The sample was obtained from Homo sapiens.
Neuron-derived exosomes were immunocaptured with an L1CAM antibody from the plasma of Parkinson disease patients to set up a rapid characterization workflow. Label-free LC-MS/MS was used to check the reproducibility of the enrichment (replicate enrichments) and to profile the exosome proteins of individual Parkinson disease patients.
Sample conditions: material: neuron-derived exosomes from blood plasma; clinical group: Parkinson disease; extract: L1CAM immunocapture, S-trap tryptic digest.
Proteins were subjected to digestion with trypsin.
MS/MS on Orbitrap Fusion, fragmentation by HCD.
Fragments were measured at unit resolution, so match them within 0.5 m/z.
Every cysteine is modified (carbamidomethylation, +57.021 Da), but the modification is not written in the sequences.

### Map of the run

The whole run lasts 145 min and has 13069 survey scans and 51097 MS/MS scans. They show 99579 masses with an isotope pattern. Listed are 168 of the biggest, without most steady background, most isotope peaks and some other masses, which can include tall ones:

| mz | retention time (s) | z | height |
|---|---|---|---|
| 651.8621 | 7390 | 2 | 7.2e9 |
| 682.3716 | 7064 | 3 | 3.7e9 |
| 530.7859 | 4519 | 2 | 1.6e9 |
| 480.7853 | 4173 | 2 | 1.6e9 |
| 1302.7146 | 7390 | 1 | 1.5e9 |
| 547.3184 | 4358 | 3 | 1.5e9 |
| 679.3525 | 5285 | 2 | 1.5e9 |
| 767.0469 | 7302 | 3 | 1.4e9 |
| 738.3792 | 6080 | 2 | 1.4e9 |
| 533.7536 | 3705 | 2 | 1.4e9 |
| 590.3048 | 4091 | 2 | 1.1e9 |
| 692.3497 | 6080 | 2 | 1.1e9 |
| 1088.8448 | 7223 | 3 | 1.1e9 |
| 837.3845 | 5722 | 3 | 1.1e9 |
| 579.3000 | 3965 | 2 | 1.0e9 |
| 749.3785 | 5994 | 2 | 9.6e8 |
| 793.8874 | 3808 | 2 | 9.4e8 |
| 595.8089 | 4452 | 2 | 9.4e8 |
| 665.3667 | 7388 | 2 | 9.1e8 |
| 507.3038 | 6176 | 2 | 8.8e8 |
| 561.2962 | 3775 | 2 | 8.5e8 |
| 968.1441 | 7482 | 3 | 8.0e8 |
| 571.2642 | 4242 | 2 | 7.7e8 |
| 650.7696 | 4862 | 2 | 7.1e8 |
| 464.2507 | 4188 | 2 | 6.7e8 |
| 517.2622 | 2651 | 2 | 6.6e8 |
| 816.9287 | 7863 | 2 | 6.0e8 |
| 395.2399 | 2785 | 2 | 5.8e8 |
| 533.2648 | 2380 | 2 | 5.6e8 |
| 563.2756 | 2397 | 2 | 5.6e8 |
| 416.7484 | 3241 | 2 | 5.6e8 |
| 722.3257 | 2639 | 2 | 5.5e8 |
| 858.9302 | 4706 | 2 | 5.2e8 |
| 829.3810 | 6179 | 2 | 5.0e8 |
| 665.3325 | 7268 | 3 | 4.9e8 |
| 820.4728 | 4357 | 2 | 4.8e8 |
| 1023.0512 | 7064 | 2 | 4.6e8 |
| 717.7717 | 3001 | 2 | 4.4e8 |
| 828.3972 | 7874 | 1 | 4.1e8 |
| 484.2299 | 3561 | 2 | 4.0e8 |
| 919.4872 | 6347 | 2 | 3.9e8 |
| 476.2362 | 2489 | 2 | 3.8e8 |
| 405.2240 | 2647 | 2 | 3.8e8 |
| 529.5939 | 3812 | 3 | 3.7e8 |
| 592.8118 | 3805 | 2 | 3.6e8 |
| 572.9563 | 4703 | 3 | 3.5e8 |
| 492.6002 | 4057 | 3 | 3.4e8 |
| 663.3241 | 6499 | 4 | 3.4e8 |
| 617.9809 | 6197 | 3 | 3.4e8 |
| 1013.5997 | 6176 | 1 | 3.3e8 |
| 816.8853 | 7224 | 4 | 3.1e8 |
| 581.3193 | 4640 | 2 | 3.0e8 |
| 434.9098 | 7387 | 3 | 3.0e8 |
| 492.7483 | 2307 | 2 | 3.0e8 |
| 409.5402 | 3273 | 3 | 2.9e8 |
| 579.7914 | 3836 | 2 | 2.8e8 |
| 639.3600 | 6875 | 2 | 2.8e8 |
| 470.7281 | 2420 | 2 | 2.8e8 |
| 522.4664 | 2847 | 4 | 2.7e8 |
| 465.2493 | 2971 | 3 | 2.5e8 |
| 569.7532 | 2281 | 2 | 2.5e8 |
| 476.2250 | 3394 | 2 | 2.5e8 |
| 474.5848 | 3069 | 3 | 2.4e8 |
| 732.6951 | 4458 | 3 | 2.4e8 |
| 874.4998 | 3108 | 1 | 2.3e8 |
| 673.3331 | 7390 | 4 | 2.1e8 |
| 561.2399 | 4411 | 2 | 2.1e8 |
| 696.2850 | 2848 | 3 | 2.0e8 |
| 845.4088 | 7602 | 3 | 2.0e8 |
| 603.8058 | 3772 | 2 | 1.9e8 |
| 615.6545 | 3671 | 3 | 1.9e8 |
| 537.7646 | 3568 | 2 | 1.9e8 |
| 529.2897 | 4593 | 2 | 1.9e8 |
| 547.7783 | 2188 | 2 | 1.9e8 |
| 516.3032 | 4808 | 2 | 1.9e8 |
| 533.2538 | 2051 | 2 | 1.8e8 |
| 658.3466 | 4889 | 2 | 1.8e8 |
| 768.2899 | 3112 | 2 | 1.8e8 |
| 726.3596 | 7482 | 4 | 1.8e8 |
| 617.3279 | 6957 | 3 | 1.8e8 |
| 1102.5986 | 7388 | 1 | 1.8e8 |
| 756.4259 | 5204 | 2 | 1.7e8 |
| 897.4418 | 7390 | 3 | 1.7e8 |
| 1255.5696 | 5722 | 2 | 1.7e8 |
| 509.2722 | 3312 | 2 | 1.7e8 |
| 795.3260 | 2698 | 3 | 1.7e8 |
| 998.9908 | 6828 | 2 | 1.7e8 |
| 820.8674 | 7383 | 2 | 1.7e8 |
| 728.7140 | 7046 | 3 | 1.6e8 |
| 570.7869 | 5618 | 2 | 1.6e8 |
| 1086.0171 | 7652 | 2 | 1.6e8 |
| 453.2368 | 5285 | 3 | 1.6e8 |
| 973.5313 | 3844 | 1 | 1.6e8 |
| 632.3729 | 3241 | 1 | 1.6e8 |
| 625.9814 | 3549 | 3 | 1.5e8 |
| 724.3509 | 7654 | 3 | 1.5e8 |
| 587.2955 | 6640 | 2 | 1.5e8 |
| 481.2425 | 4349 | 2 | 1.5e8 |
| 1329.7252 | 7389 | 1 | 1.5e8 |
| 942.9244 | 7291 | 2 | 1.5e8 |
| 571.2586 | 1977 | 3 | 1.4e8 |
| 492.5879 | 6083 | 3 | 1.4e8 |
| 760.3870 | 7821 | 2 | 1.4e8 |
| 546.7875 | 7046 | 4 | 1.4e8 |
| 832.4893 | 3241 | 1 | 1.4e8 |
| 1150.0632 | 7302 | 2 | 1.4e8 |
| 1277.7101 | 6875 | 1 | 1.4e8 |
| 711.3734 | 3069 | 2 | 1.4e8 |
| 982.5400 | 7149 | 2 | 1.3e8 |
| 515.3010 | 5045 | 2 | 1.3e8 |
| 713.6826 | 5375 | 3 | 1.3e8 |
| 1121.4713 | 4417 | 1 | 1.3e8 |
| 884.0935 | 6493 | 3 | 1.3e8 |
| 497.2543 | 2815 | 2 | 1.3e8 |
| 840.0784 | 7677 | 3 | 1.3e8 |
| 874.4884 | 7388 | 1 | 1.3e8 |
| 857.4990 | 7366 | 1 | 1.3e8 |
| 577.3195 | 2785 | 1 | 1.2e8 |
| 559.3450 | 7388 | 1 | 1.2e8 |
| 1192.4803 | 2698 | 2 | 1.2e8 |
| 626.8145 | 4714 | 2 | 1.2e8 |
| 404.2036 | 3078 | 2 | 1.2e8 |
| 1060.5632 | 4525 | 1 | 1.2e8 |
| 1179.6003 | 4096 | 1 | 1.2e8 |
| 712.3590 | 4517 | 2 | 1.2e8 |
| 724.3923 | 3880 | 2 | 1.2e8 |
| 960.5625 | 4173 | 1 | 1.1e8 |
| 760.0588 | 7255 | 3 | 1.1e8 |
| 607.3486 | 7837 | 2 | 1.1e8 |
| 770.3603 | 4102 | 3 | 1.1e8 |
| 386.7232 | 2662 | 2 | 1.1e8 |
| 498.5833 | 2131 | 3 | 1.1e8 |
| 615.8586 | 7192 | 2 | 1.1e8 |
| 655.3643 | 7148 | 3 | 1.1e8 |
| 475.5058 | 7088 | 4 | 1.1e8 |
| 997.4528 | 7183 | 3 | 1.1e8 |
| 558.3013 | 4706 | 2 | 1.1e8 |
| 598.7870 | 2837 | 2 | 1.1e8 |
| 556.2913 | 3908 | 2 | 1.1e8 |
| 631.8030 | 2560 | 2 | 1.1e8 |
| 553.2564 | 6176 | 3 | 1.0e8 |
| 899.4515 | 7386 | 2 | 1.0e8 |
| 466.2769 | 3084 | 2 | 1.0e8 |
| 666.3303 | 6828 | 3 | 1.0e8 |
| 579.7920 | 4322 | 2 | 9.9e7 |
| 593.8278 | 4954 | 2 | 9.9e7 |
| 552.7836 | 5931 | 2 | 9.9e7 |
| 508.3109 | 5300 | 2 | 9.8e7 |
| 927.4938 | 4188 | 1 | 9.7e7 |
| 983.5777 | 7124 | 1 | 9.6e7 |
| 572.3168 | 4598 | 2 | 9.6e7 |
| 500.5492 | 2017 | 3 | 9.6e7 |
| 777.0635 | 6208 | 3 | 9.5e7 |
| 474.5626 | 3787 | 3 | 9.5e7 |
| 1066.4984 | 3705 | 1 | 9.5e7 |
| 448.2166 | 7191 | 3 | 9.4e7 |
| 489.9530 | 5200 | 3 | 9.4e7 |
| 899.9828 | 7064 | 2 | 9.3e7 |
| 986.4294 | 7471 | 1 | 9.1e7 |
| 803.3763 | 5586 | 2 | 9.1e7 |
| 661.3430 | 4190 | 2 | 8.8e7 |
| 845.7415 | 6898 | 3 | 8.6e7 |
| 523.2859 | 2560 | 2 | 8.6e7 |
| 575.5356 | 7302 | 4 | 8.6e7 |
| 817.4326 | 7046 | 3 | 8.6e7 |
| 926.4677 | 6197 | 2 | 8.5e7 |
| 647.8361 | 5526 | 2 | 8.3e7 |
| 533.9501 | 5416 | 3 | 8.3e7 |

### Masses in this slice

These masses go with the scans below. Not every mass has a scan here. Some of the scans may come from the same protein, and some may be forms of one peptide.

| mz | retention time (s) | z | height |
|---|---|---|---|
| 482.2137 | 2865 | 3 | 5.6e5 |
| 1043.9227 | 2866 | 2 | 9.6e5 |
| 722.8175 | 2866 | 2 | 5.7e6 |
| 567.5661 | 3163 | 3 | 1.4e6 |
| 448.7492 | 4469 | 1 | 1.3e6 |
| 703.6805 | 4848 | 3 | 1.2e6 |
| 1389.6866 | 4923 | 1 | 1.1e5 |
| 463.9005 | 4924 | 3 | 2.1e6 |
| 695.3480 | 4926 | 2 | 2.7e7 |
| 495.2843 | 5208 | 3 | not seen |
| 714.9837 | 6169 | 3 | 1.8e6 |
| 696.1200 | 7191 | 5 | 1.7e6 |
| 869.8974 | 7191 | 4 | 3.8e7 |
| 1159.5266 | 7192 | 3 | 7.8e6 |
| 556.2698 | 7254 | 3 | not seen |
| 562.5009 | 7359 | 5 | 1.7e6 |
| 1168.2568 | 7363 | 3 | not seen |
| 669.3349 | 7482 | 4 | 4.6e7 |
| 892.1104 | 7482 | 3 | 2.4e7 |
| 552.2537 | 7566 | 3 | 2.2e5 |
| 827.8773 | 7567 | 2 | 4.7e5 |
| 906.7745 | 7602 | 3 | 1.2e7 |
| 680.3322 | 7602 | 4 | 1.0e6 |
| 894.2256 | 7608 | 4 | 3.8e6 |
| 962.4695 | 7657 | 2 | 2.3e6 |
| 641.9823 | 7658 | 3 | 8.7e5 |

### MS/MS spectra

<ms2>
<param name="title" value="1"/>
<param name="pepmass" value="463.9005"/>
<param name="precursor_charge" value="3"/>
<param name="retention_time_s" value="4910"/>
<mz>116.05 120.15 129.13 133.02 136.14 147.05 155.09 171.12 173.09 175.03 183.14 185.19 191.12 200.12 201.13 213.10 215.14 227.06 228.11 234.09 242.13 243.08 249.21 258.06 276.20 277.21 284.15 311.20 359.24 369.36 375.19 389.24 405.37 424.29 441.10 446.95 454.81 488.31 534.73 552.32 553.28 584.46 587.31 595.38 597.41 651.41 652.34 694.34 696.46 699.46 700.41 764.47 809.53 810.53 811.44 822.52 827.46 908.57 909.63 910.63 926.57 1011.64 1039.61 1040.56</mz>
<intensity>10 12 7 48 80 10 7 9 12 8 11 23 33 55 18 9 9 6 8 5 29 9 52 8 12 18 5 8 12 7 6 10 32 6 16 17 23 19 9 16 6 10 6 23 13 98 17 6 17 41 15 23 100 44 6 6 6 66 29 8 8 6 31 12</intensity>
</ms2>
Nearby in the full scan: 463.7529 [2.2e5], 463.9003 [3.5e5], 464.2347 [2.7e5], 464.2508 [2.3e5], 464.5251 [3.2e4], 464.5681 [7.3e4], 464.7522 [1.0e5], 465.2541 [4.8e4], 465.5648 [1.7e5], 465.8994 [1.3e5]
Peak labels:
191.12,y2 +TA
696.46,y6
213.10,b2 +LV
369.36,b3 +R
595.38,b5 +PE
694.34,b6 +V
809.53,b7 +D
405.37,b7++
908.57,b8 +V
454.81,b8++
1039.61,b9 +M
173.09,y2-H2O
185.19,a2 or b3++
810.53,b7 isotope
909.63,b8 isotope
1040.56,b9 isotope
Assignment: LVRPEVDVMCTA
Match confidence: 99%
Next best: none close
Source protein: Albumin (ALB, P02768)

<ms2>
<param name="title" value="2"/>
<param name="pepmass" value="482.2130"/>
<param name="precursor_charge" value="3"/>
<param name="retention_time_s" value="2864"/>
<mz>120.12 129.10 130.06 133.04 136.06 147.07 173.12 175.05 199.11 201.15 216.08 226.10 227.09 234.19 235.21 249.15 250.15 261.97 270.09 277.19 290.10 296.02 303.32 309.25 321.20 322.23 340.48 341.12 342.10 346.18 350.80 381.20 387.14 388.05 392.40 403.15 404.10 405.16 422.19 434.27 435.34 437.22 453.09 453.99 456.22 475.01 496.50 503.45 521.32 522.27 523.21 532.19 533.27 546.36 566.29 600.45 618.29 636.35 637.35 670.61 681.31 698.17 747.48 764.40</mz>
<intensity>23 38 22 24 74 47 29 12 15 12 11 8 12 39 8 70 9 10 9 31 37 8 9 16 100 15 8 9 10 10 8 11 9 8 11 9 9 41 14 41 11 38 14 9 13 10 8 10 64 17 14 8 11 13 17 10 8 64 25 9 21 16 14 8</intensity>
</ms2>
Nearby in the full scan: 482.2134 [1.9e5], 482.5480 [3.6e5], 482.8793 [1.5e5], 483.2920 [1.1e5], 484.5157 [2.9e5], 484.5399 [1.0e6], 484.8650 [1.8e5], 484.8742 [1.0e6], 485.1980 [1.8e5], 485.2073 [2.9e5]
Peak labels:
147.07,y1 +K
234.19,y2 +S
321.20,y3 +S
434.27,y4 +I
521.32,y5 +S
636.35,y6 +D
764.40,y7 +Q
277.19,b2 +YI
437.22,b3 +C
566.29,b4 +E
681.31,b5 +N(deam)
405.16,b6++ +Q
129.10,y1-H2O
618.29,y6-H2O
249.15,a2
136.06,imm Y
435.34,y4 isotope
522.27,y5 isotope
637.35,y6 isotope
Assignment: YICEN(deam)QDSISSK
Match confidence: 95%
Next best: none close
Source protein: Albumin (ALB, P02768)

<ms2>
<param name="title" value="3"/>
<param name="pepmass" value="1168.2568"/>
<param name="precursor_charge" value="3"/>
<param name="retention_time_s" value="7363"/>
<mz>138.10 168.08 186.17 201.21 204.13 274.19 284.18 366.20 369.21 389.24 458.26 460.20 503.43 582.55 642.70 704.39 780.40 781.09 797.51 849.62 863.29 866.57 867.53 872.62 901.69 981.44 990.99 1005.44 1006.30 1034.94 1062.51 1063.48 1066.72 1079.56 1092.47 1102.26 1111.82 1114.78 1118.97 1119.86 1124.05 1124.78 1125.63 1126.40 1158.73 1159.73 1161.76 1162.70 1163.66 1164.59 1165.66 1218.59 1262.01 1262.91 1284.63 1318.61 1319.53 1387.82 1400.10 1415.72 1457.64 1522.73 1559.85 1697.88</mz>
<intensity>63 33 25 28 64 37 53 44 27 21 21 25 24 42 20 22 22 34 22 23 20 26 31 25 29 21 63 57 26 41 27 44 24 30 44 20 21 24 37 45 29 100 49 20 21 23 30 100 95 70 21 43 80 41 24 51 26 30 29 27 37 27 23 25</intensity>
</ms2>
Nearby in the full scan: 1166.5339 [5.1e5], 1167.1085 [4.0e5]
Peak labels:
503.43,y4
901.69,y8
1005.44,y17++
1062.51,y18++ +N
1118.97,y19++ +L
1218.59,y21++ +VV
1262.01,y22++ +S
1318.61,y23++ +L
1400.10,y24++ +Y
1457.64,y25++ +D
389.24,b3 +MPC
460.20,b4 +A
704.39,b6 +ED
867.53,b15++
1159.73,y20-H2O++
201.21,a2
Assignment: MPCAEDYLSVVLNQLCVLHEKTPVSDRVTK at M+1
Match confidence: 55%
Next best: MPCAEDYLSVVLN(deam)QLCVLHEKTPVSDRVTK (prob. 25%)
A deamidated peptide is hard to tell from a heavier isotope of the unmodified one.
Source protein: Albumin (ALB, P02768)

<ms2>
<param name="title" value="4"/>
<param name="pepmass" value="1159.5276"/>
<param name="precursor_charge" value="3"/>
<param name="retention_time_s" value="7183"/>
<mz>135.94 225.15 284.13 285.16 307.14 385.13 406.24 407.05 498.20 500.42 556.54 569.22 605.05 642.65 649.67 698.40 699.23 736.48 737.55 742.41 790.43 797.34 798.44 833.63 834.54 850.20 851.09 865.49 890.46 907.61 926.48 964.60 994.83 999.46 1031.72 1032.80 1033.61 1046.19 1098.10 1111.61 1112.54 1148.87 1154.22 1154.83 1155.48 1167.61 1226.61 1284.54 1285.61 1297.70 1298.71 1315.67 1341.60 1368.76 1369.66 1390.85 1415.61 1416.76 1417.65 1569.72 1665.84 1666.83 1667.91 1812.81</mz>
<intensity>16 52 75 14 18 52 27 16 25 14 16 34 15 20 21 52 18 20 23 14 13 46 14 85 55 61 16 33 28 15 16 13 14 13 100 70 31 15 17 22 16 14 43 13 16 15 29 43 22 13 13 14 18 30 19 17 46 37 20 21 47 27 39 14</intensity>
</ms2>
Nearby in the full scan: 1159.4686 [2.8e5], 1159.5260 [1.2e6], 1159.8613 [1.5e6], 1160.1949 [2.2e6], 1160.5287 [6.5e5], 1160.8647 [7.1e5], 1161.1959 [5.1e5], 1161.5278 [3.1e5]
Peak labels:
307.14,y2 +CK
406.24,y3 +V
736.48,y6 +SKD
865.49,y7 +E
964.60,y8 +V
1111.61,y9 +F
556.54,y9++
1226.61,y10 +D
1297.70,y11 +A
1368.76,y12 +A
833.63,y15++ +PSL
1031.72,y19++
225.15,b2 +SH
385.13,b3 +C
498.20,b4 +I
569.22,b5 +A
698.40,b6 +E
797.34,b7 +V
926.48,b8 +E
1155.48,b10 +ND
1284.54,b11 +E
642.65,b11++
1415.61,b12 +M
850.20,b15++ +PAD
1046.19,b19-H2O++
1665.84,y15 or b30++
699.23,b6 isotope
798.44,b7 isotope
1112.54,y9 isotope
1285.61,b11 isotope
1298.71,y11 isotope
1369.66,y12 isotope
1416.76,b12 isotope
Assignment: SHCIAEVENDEMPADLPSLAADFVESKDVCK
Match confidence: 99%
Next best: none close
Source protein: Albumin (ALB, P02768)

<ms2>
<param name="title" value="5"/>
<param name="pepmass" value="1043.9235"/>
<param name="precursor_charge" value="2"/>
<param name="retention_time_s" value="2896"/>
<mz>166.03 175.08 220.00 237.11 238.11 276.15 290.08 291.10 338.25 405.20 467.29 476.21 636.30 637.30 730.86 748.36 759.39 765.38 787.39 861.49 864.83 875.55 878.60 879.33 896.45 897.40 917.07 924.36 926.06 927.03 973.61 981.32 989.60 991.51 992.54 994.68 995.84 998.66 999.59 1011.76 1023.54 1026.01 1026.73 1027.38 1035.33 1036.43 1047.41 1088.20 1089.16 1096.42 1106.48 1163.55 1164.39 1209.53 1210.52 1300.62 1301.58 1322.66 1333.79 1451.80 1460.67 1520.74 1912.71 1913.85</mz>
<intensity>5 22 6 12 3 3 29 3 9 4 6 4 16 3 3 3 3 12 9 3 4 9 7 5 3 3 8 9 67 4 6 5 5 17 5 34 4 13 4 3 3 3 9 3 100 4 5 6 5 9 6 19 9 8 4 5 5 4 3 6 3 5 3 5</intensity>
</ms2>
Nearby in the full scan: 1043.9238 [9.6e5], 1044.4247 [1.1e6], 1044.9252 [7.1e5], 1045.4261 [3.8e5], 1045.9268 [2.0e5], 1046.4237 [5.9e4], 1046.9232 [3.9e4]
Peak labels:
175.08,y1 +R
290.08,y2 +D
405.20,y3 +D
476.21,y4 +A
636.30,y5 +C
765.38,y6 +E
878.60,y7 +L
991.51,y8 +L
1106.48,y9 +D
1163.55,y10 +G
1300.62,y11 +H
1460.67,y12 +C
730.86,y12++
875.55,y14++ +EC
926.06,y15++ +T
994.68,y16++ +H
237.11,b2 +VH
338.25,b3 +T
467.29,b4 +E
787.39,b6 +CC
924.36,b7 +H
981.32,b8 +G
1096.42,b9 +D
1209.53,b10 +L
1322.66,b11 +L
1451.80,b12 +E
1912.71,b16
748.36,y6-NH3
861.49,y7-NH3
973.61,y8-H2O
759.39,a6
896.45,a7
1035.33,precursor-H2O++
637.30,y5 isotope
992.54,y8 isotope
1164.39,y10 isotope
1210.52,b10 isotope
1301.58,y11 isotope
Assignment: VHTECCHGDLLECADDR
Match confidence: 99%
Next best: none close
Source protein: Albumin (ALB, P02768)

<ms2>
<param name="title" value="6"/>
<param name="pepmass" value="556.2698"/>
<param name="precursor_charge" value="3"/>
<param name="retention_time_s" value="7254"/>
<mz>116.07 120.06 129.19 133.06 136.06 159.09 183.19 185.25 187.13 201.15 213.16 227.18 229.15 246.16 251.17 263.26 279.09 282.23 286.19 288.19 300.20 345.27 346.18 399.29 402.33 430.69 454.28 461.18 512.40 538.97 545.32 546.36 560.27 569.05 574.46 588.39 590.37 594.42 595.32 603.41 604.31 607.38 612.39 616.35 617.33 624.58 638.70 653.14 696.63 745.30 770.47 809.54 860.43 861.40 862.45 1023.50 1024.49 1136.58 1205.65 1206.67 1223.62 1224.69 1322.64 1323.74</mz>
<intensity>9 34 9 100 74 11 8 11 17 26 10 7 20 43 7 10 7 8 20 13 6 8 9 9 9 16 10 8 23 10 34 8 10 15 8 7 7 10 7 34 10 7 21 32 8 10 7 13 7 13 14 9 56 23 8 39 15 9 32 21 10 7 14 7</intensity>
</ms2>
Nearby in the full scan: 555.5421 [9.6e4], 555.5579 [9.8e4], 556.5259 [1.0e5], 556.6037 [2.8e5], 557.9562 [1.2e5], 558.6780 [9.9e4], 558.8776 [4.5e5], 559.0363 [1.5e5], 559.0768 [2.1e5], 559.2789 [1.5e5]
Peak labels:
133.06,y1 +N
246.16,y2 +L
345.27,y3 +V
288.19,b2 +RM
545.32,b4 +PC
616.35,b5 +A
745.30,b6 +E
860.43,b7 +D
430.69,b7++
1023.50,b8 +Y
512.40,b8++
1136.58,b9 +L
569.05,b9++
1223.62,b10 +S
612.39,b10++
1322.64,b11 +V
116.07,y1-NH3
229.15,y2-NH3
603.41,b10-H2O++
129.19,a1
588.39,a5
136.06,imm Y
546.36,b4 isotope
617.33,b5 isotope
861.40,b7 isotope
1024.49,b8 isotope
1224.69,b10 isotope
1323.74,b11 isotope
Assignment: RMPCAEDYLSVVLN
Match confidence: 99%
Next best: none close
Source protein: Albumin (ALB, P02768)

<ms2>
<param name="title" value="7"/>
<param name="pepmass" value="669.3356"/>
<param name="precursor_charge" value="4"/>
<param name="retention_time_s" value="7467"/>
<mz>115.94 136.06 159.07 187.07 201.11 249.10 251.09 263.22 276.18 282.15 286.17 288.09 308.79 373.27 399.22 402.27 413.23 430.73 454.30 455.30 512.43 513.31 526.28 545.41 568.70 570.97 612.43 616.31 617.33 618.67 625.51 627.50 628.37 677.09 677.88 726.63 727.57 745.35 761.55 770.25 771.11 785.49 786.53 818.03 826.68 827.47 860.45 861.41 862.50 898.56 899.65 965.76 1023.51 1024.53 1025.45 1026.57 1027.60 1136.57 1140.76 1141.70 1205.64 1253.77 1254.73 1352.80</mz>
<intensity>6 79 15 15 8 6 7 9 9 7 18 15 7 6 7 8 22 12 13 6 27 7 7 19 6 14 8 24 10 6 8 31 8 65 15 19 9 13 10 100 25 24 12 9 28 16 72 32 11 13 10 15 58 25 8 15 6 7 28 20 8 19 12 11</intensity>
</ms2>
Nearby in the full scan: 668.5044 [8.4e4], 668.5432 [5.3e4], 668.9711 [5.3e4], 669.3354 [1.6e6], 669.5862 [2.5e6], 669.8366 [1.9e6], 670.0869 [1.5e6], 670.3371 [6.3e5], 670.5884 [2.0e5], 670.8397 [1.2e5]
Against scan 6, the neutral mass is about 1007.53 Da heavier. Recurring here: that scan's b6, b7, b7++, b8, b8++, b9, b9++ and b10++. Moved by the same mass: that scan's y1 to 1140.76 (y9 here), y2 to 1253.77 (y10 here), y3 to 1352.80 (y11 here).
Peak labels:
276.18,y2 +EK
413.23,y3 +H
526.28,y4 +L
625.51,y5 +V
785.49,y6 +C
898.56,y7 +L
1026.57,y8 +Q
1140.76,y9 +N
570.97,y9++
1253.77,y10 +L
627.50,y10++
1352.80,y11 +V
677.09,y11++
726.63,y12++ +V
770.25,y13++ +S
826.68,y14++ +L
965.76,y16++ +DY
288.09,b2 +RM
545.41,b4 +PC
616.31,b5 +A
308.79,b5++
745.35,b6 +E
373.27,b6++
860.45,b7 +D
430.73,b7++
1023.51,b8 +Y
512.43,b8++
1136.57,b9 +L
568.70,b9++
612.43,b10++ +S
1205.64,b10-H2O
136.06,imm Y
617.33,b5 isotope
786.53,y6 isotope
861.41,b7 isotope
1024.53,b8 isotope
1027.60,y8 isotope
1141.70,y9 isotope
1254.73,y10 isotope
Assignment: RMPCAEDYLSVVLNQLCVLHEK
Match confidence: 99%
Next best: none close
Source protein: Albumin (ALB, P02768)

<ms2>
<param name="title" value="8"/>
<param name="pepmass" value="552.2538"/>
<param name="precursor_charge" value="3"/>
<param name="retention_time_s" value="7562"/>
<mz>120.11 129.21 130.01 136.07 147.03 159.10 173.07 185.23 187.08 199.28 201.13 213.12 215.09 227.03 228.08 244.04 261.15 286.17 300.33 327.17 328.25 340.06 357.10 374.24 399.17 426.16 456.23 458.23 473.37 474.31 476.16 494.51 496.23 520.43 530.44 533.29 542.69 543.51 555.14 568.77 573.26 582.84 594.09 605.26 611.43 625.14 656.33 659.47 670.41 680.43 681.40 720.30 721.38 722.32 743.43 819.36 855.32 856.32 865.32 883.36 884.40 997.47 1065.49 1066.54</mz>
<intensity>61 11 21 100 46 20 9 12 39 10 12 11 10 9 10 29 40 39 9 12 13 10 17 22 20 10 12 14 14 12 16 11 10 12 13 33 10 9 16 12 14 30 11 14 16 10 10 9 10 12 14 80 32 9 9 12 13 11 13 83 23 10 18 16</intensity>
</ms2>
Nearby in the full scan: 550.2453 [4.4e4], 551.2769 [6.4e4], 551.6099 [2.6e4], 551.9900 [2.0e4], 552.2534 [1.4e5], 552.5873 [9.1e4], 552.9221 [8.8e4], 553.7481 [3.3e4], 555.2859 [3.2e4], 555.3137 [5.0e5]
Peak labels:
147.03,y1 +Q
261.15,y2 +N
374.24,y3 +L
473.37,y4 +V
659.47,y6 +SV
476.16,b4
605.26,b5 +E
720.30,b6 +D
883.36,b7 +Y
542.69,b9++ +LS
456.23,y4-NH3
865.32,b7-H2O
533.29,b9-H2O++
582.84,b10-H2O++
120.11,a1
136.07,imm Y
721.38,b6 isotope
884.40,b7 isotope
Assignment: M(ox)PCAEDYLSVVLNQ
Match confidence: 95%
Next best: MP(ox)CAEDYLSVVLNQ (prob. 5%)
The site of the modification is ambiguous.
Source protein: Albumin (ALB, P02768)

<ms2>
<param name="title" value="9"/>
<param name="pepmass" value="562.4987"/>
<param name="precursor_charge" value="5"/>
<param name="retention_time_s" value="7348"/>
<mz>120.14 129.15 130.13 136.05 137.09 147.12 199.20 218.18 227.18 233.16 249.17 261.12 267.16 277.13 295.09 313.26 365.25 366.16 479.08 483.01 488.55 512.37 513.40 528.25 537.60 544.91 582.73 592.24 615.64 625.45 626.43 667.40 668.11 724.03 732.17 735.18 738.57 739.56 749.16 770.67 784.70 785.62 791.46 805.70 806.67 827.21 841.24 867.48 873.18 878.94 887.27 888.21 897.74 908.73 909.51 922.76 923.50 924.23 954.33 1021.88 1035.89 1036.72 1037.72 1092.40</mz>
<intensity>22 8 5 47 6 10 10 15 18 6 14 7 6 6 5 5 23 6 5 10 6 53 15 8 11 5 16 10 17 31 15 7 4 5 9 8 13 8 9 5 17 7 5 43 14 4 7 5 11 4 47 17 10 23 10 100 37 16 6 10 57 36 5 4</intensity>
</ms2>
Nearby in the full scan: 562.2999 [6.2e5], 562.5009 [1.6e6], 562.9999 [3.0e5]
Peak labels:
147.12,y1 +K
218.18,y2 +A
365.25,y3 +F
512.37,y4 +F
625.45,y5 +L
313.26,y5++
738.57,y6 +L
867.48,y7 +E
483.01,y8++ +P
277.13,b2 +YL
732.17,b11++
805.70,b12++ +F
537.60,b12+++
887.27,b13++ +Y
922.76,b14++ +A
615.64,b14+++
1035.89,b16++ +PE
1092.40,b17++ +L
129.15,y1-H2O
249.17,a2
120.14,imm F
136.05,imm Y
366.16,y3 isotope
513.40,y4 isotope
626.43,y5 isotope
739.56,y6 isotope
Assignment: YLYEIARRHPYFYAPELLFFAK at M+1
Match confidence: 35%
Next best: YLYEIAR(cit)RHPYFYAPELLFFAK (prob. 20%); YLYEIARR(cit)HPYFYAPELLFFAK (prob. 15%)
Source protein: Albumin (ALB, P02768), if the peptide is right

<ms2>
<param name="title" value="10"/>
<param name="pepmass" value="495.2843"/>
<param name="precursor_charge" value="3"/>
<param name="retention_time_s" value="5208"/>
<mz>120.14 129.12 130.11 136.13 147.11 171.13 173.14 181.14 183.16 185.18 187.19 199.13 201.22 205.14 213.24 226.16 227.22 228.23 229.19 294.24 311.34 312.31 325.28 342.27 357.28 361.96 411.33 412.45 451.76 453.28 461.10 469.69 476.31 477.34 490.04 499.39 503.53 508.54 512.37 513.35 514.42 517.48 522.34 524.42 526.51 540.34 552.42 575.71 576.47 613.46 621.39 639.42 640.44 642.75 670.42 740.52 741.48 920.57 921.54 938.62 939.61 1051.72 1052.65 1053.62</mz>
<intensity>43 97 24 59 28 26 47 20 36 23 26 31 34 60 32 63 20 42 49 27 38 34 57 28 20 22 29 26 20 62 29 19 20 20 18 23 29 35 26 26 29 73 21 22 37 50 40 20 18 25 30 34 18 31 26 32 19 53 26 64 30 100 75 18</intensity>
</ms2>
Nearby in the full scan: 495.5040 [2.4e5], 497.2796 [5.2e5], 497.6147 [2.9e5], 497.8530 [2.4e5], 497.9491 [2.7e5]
Peak labels:
205.14,y2 +VS
228.23,b2 +KV
325.28,b3 +P
453.28,b4 +Q
552.42,b5 +V
639.42,b6 +S
740.52,b7 +T
938.62,b9 +PT
469.69,b9++
1051.72,b10 +L
526.51,b10++
187.19,y2-H2O
621.39,b6-H2O
361.96,b7-H2O++
524.42,a5
741.48,b7 isotope
939.61,b9 isotope
1052.65,b10 isotope
Assignment: KVPQVSTPTLVEVS
Match confidence: 99%
Next best: none close
Source protein: Albumin (ALB, P02768)

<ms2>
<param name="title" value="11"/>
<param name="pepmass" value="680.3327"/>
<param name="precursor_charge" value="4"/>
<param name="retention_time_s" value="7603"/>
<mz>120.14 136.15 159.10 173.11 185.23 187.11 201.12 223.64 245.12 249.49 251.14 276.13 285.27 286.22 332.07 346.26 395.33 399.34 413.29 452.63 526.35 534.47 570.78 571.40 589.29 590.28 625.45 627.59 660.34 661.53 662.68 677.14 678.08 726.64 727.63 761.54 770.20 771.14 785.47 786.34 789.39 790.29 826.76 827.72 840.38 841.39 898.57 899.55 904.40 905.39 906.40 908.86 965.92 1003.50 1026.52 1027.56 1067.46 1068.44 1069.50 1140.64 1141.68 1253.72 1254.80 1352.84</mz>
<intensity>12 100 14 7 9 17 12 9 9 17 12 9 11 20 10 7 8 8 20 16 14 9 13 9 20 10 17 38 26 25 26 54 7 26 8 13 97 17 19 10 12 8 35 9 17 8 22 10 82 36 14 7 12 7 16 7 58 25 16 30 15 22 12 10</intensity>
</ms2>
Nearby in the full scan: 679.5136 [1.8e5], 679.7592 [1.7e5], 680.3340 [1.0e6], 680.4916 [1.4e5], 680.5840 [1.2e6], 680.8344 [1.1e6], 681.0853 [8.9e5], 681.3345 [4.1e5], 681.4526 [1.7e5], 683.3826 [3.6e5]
Relative to scan 7, this peptide measures about 43.99 Da heavier. The peaks in common include scan 7's y10, y10++, y11, y11++, y12++, y13++, y14++ and y16++. Shifted by that mass: scan 7's b2 to 332.07, b4 to 589.29, b5 to 660.34, b6 to 789.39, b7 to 904.40.
Peak labels:
276.13,y2 +EK
413.29,y3 +H
526.35,y4 +L
625.45,y5 +V
785.47,y6 +C
898.57,y7 +L
1026.52,y8 +Q
1140.64,y9 +N
1253.72,y10 +L
627.59,y10++
1352.84,y11 +V
677.14,y11++
726.64,y12++ +V
770.20,y13++ +S
826.76,y14++ +L
965.92,y16++ +DY
185.23,b1 +(fo)-R
332.07,b2 +M(ox)
589.29,b4 +PC
660.34,b5 +A
789.39,b6 +E
904.40,b7 +D
1067.46,b8 +Y
534.47,b8++
136.15,imm Y
590.28,b4 isotope
786.34,y6 isotope
790.29,b6 isotope
899.55,y7 isotope
905.39,b7 isotope
1027.56,y8 isotope
1068.44,b8 isotope
1141.68,y9 isotope
1254.80,y10 isotope
Assignment: (fo)-RM(ox)PCAEDYLSVVLNQLCVLHEK
Match confidence: 85%
Next best: none close
Source protein: Albumin (ALB, P02768)

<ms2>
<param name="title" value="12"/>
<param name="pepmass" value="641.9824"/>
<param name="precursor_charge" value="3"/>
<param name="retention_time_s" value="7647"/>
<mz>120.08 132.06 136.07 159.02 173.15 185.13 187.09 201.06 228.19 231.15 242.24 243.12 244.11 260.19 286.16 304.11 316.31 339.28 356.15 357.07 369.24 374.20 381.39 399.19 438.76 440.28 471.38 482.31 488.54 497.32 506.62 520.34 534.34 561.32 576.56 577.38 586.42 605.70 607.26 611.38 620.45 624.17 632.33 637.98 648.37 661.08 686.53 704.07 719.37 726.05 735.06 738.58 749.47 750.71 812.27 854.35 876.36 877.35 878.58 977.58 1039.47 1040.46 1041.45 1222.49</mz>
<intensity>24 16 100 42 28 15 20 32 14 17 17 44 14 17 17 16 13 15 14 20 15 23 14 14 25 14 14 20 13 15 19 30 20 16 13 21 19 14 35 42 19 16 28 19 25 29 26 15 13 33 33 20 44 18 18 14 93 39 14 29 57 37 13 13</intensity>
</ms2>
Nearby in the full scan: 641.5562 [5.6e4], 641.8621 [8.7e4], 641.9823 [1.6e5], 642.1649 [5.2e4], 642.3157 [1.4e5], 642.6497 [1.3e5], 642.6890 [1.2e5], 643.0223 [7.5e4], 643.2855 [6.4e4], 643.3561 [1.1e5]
Peak labels:
132.06,y1 +L
260.19,y2 +Q
374.20,y3 +N
586.42,y5 +VL
304.11,b2 +RM(ox)
201.06,b3++ +P
561.32,b4 +C
632.33,b5 +A
381.39,b6++ +E
876.36,b7 +D
438.76,b7++
1039.47,b8 +Y
520.34,b8++
620.45,b10++ +LS
719.37,b12++ +VV
242.24,y2-H2O
356.15,y3-H2O
286.16,b2-H2O
611.38,b10-H2O++
136.07,imm Y
877.35,b7 isotope
1040.46,b8 isotope
Assignment: RM(ox)PCAEDYLSVVLNQL
Match confidence: 99%
Next best: none close
Source protein: Albumin (ALB, P02768)

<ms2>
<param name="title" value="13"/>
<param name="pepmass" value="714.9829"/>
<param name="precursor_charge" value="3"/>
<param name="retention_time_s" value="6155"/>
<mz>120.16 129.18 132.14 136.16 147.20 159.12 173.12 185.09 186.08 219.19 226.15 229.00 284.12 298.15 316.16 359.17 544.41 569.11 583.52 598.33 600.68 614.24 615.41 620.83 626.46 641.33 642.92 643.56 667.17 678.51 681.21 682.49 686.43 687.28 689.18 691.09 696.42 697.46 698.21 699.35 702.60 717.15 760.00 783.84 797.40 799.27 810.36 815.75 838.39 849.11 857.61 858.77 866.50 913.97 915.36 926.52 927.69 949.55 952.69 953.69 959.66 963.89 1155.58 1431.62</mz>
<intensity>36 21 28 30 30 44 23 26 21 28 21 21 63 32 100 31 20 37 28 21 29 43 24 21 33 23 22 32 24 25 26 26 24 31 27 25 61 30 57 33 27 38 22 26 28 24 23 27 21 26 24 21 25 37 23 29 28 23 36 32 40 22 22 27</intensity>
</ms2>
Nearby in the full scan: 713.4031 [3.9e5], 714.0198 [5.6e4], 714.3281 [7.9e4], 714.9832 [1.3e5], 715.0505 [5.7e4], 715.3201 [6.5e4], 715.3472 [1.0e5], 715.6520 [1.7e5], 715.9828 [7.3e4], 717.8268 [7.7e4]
Relative to scan 4, the neutral mass is about 1333.63 Da lighter. Recurring here: scan 4's b5, b6, b7, b8, b10 and b11++.
Peak labels:
132.14,y1 +L
219.19,y2 +S
316.16,y3 +P
544.41,y5 +DL
569.11,b5
698.21,b6 +E
797.40,b7 +V
926.52,b8 +E
1155.58,b10 +ND
642.92,b11++ +E
1431.62,b12 +M(ox)
857.61,b15++ +PAD
699.35,b6 isotope
Assignment: SHCIAEVENDEM(ox)PADLPSL
Match confidence: 99%
Next best: none close
Source protein: Albumin (ALB, P02768)

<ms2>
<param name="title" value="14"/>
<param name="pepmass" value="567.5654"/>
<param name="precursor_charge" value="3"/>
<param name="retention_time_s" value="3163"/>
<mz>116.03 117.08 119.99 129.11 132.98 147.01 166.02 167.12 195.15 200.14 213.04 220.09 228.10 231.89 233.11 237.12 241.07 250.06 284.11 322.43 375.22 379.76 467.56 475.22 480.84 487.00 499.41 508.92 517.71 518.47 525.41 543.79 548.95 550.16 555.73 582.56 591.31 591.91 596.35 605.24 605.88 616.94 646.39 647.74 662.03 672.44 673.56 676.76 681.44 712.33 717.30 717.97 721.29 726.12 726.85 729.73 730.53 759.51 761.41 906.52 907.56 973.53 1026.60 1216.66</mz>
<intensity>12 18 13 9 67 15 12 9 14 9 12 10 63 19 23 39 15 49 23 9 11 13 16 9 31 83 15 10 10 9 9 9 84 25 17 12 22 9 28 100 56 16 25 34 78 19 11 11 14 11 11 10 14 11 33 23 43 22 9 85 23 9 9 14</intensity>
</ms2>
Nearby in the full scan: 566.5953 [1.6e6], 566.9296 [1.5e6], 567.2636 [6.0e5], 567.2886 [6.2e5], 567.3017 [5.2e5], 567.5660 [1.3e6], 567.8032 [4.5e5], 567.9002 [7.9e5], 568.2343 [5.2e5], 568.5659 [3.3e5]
Against scan 5, this peptide measures about 386.16 Da lighter. Recurring here: scan 5's b2. Shifted by that mass: that scan's y5 to 250.06 (y2 here), y8 to 605.24 (y5 here).
Peak labels:
250.06,y2 +CA
605.24,y5 +LLE
237.12,b2 +VH
548.95,b9++
662.03,b11++ +LL
596.35,b10-H2O++
717.30,b12-H2O++
Assignment: VHTECCHGDLLECA
Match confidence: 70%
Next best: none close
Source protein: Albumin (ALB, P02768), if the peptide is right

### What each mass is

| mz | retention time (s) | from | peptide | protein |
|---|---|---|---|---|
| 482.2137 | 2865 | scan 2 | YICEN(deam)QDSISSK | ALB |
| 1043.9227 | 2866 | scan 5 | VHTECCHGDLLECADDR | ALB |
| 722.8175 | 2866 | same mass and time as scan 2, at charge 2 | YICEN(deam)QDSISSK | ALB |
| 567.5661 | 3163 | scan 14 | VHTECCHGDLLECA (uncertain) | ALB, if the peptide is right |
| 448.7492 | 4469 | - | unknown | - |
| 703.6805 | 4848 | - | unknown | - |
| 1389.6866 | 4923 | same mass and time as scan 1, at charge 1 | LVRPEVDVMCTA | ALB |
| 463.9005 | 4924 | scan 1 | LVRPEVDVMCTA | ALB |
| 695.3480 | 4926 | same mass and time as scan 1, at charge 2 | LVRPEVDVMCTA | ALB |
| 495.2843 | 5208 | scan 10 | KVPQVSTPTLVEVS | ALB |
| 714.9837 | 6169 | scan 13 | SHCIAEVENDEM(ox)PADLPSL | ALB |
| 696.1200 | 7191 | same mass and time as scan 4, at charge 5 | SHCIAEVENDEMPADLPSLAADFVESKDVCK | ALB |
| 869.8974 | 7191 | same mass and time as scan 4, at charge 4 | SHCIAEVENDEMPADLPSLAADFVESKDVCK | ALB |
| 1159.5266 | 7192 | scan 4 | SHCIAEVENDEMPADLPSLAADFVESKDVCK | ALB |
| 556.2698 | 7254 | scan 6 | RMPCAEDYLSVVLN | ALB |
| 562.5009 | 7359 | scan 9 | YLYEIARRHPYFYAPELLFFAK at M+1 (only a guess) | ALB, if the peptide is right |
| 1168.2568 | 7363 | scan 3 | MPCAEDYLSVVLNQLCVLHEKTPVSDRVTK at M+1 (uncertain) | ALB |
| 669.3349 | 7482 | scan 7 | RMPCAEDYLSVVLNQLCVLHEK | ALB |
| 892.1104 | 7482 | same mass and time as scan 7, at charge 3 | RMPCAEDYLSVVLNQLCVLHEK | ALB |
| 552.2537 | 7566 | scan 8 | M(ox)PCAEDYLSVVLNQ (site uncertain) | ALB |
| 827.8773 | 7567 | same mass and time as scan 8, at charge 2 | M(ox)PCAEDYLSVVLNQ (site uncertain) | ALB |
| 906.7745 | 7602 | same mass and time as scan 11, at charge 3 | (fo)-RM(ox)PCAEDYLSVVLNQLCVLHEK | ALB |
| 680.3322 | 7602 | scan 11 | (fo)-RM(ox)PCAEDYLSVVLNQLCVLHEK | ALB |
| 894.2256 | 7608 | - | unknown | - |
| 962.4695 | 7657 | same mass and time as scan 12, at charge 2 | RM(ox)PCAEDYLSVVLNQL | ALB |
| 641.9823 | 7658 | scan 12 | RM(ox)PCAEDYLSVVLNQL | ALB |

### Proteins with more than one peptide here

- Scans 1, 2, 3, 4, 5, 6, 7, 8, 10, 11, 12 and 13: 11 peptides of Albumin (ALB, P02768). These scans cover residues 139-150, 265-281, 287-298, 311-341, 438-451 and 469-499 of its 609 residues. Scans 9 and 14 may belong here too.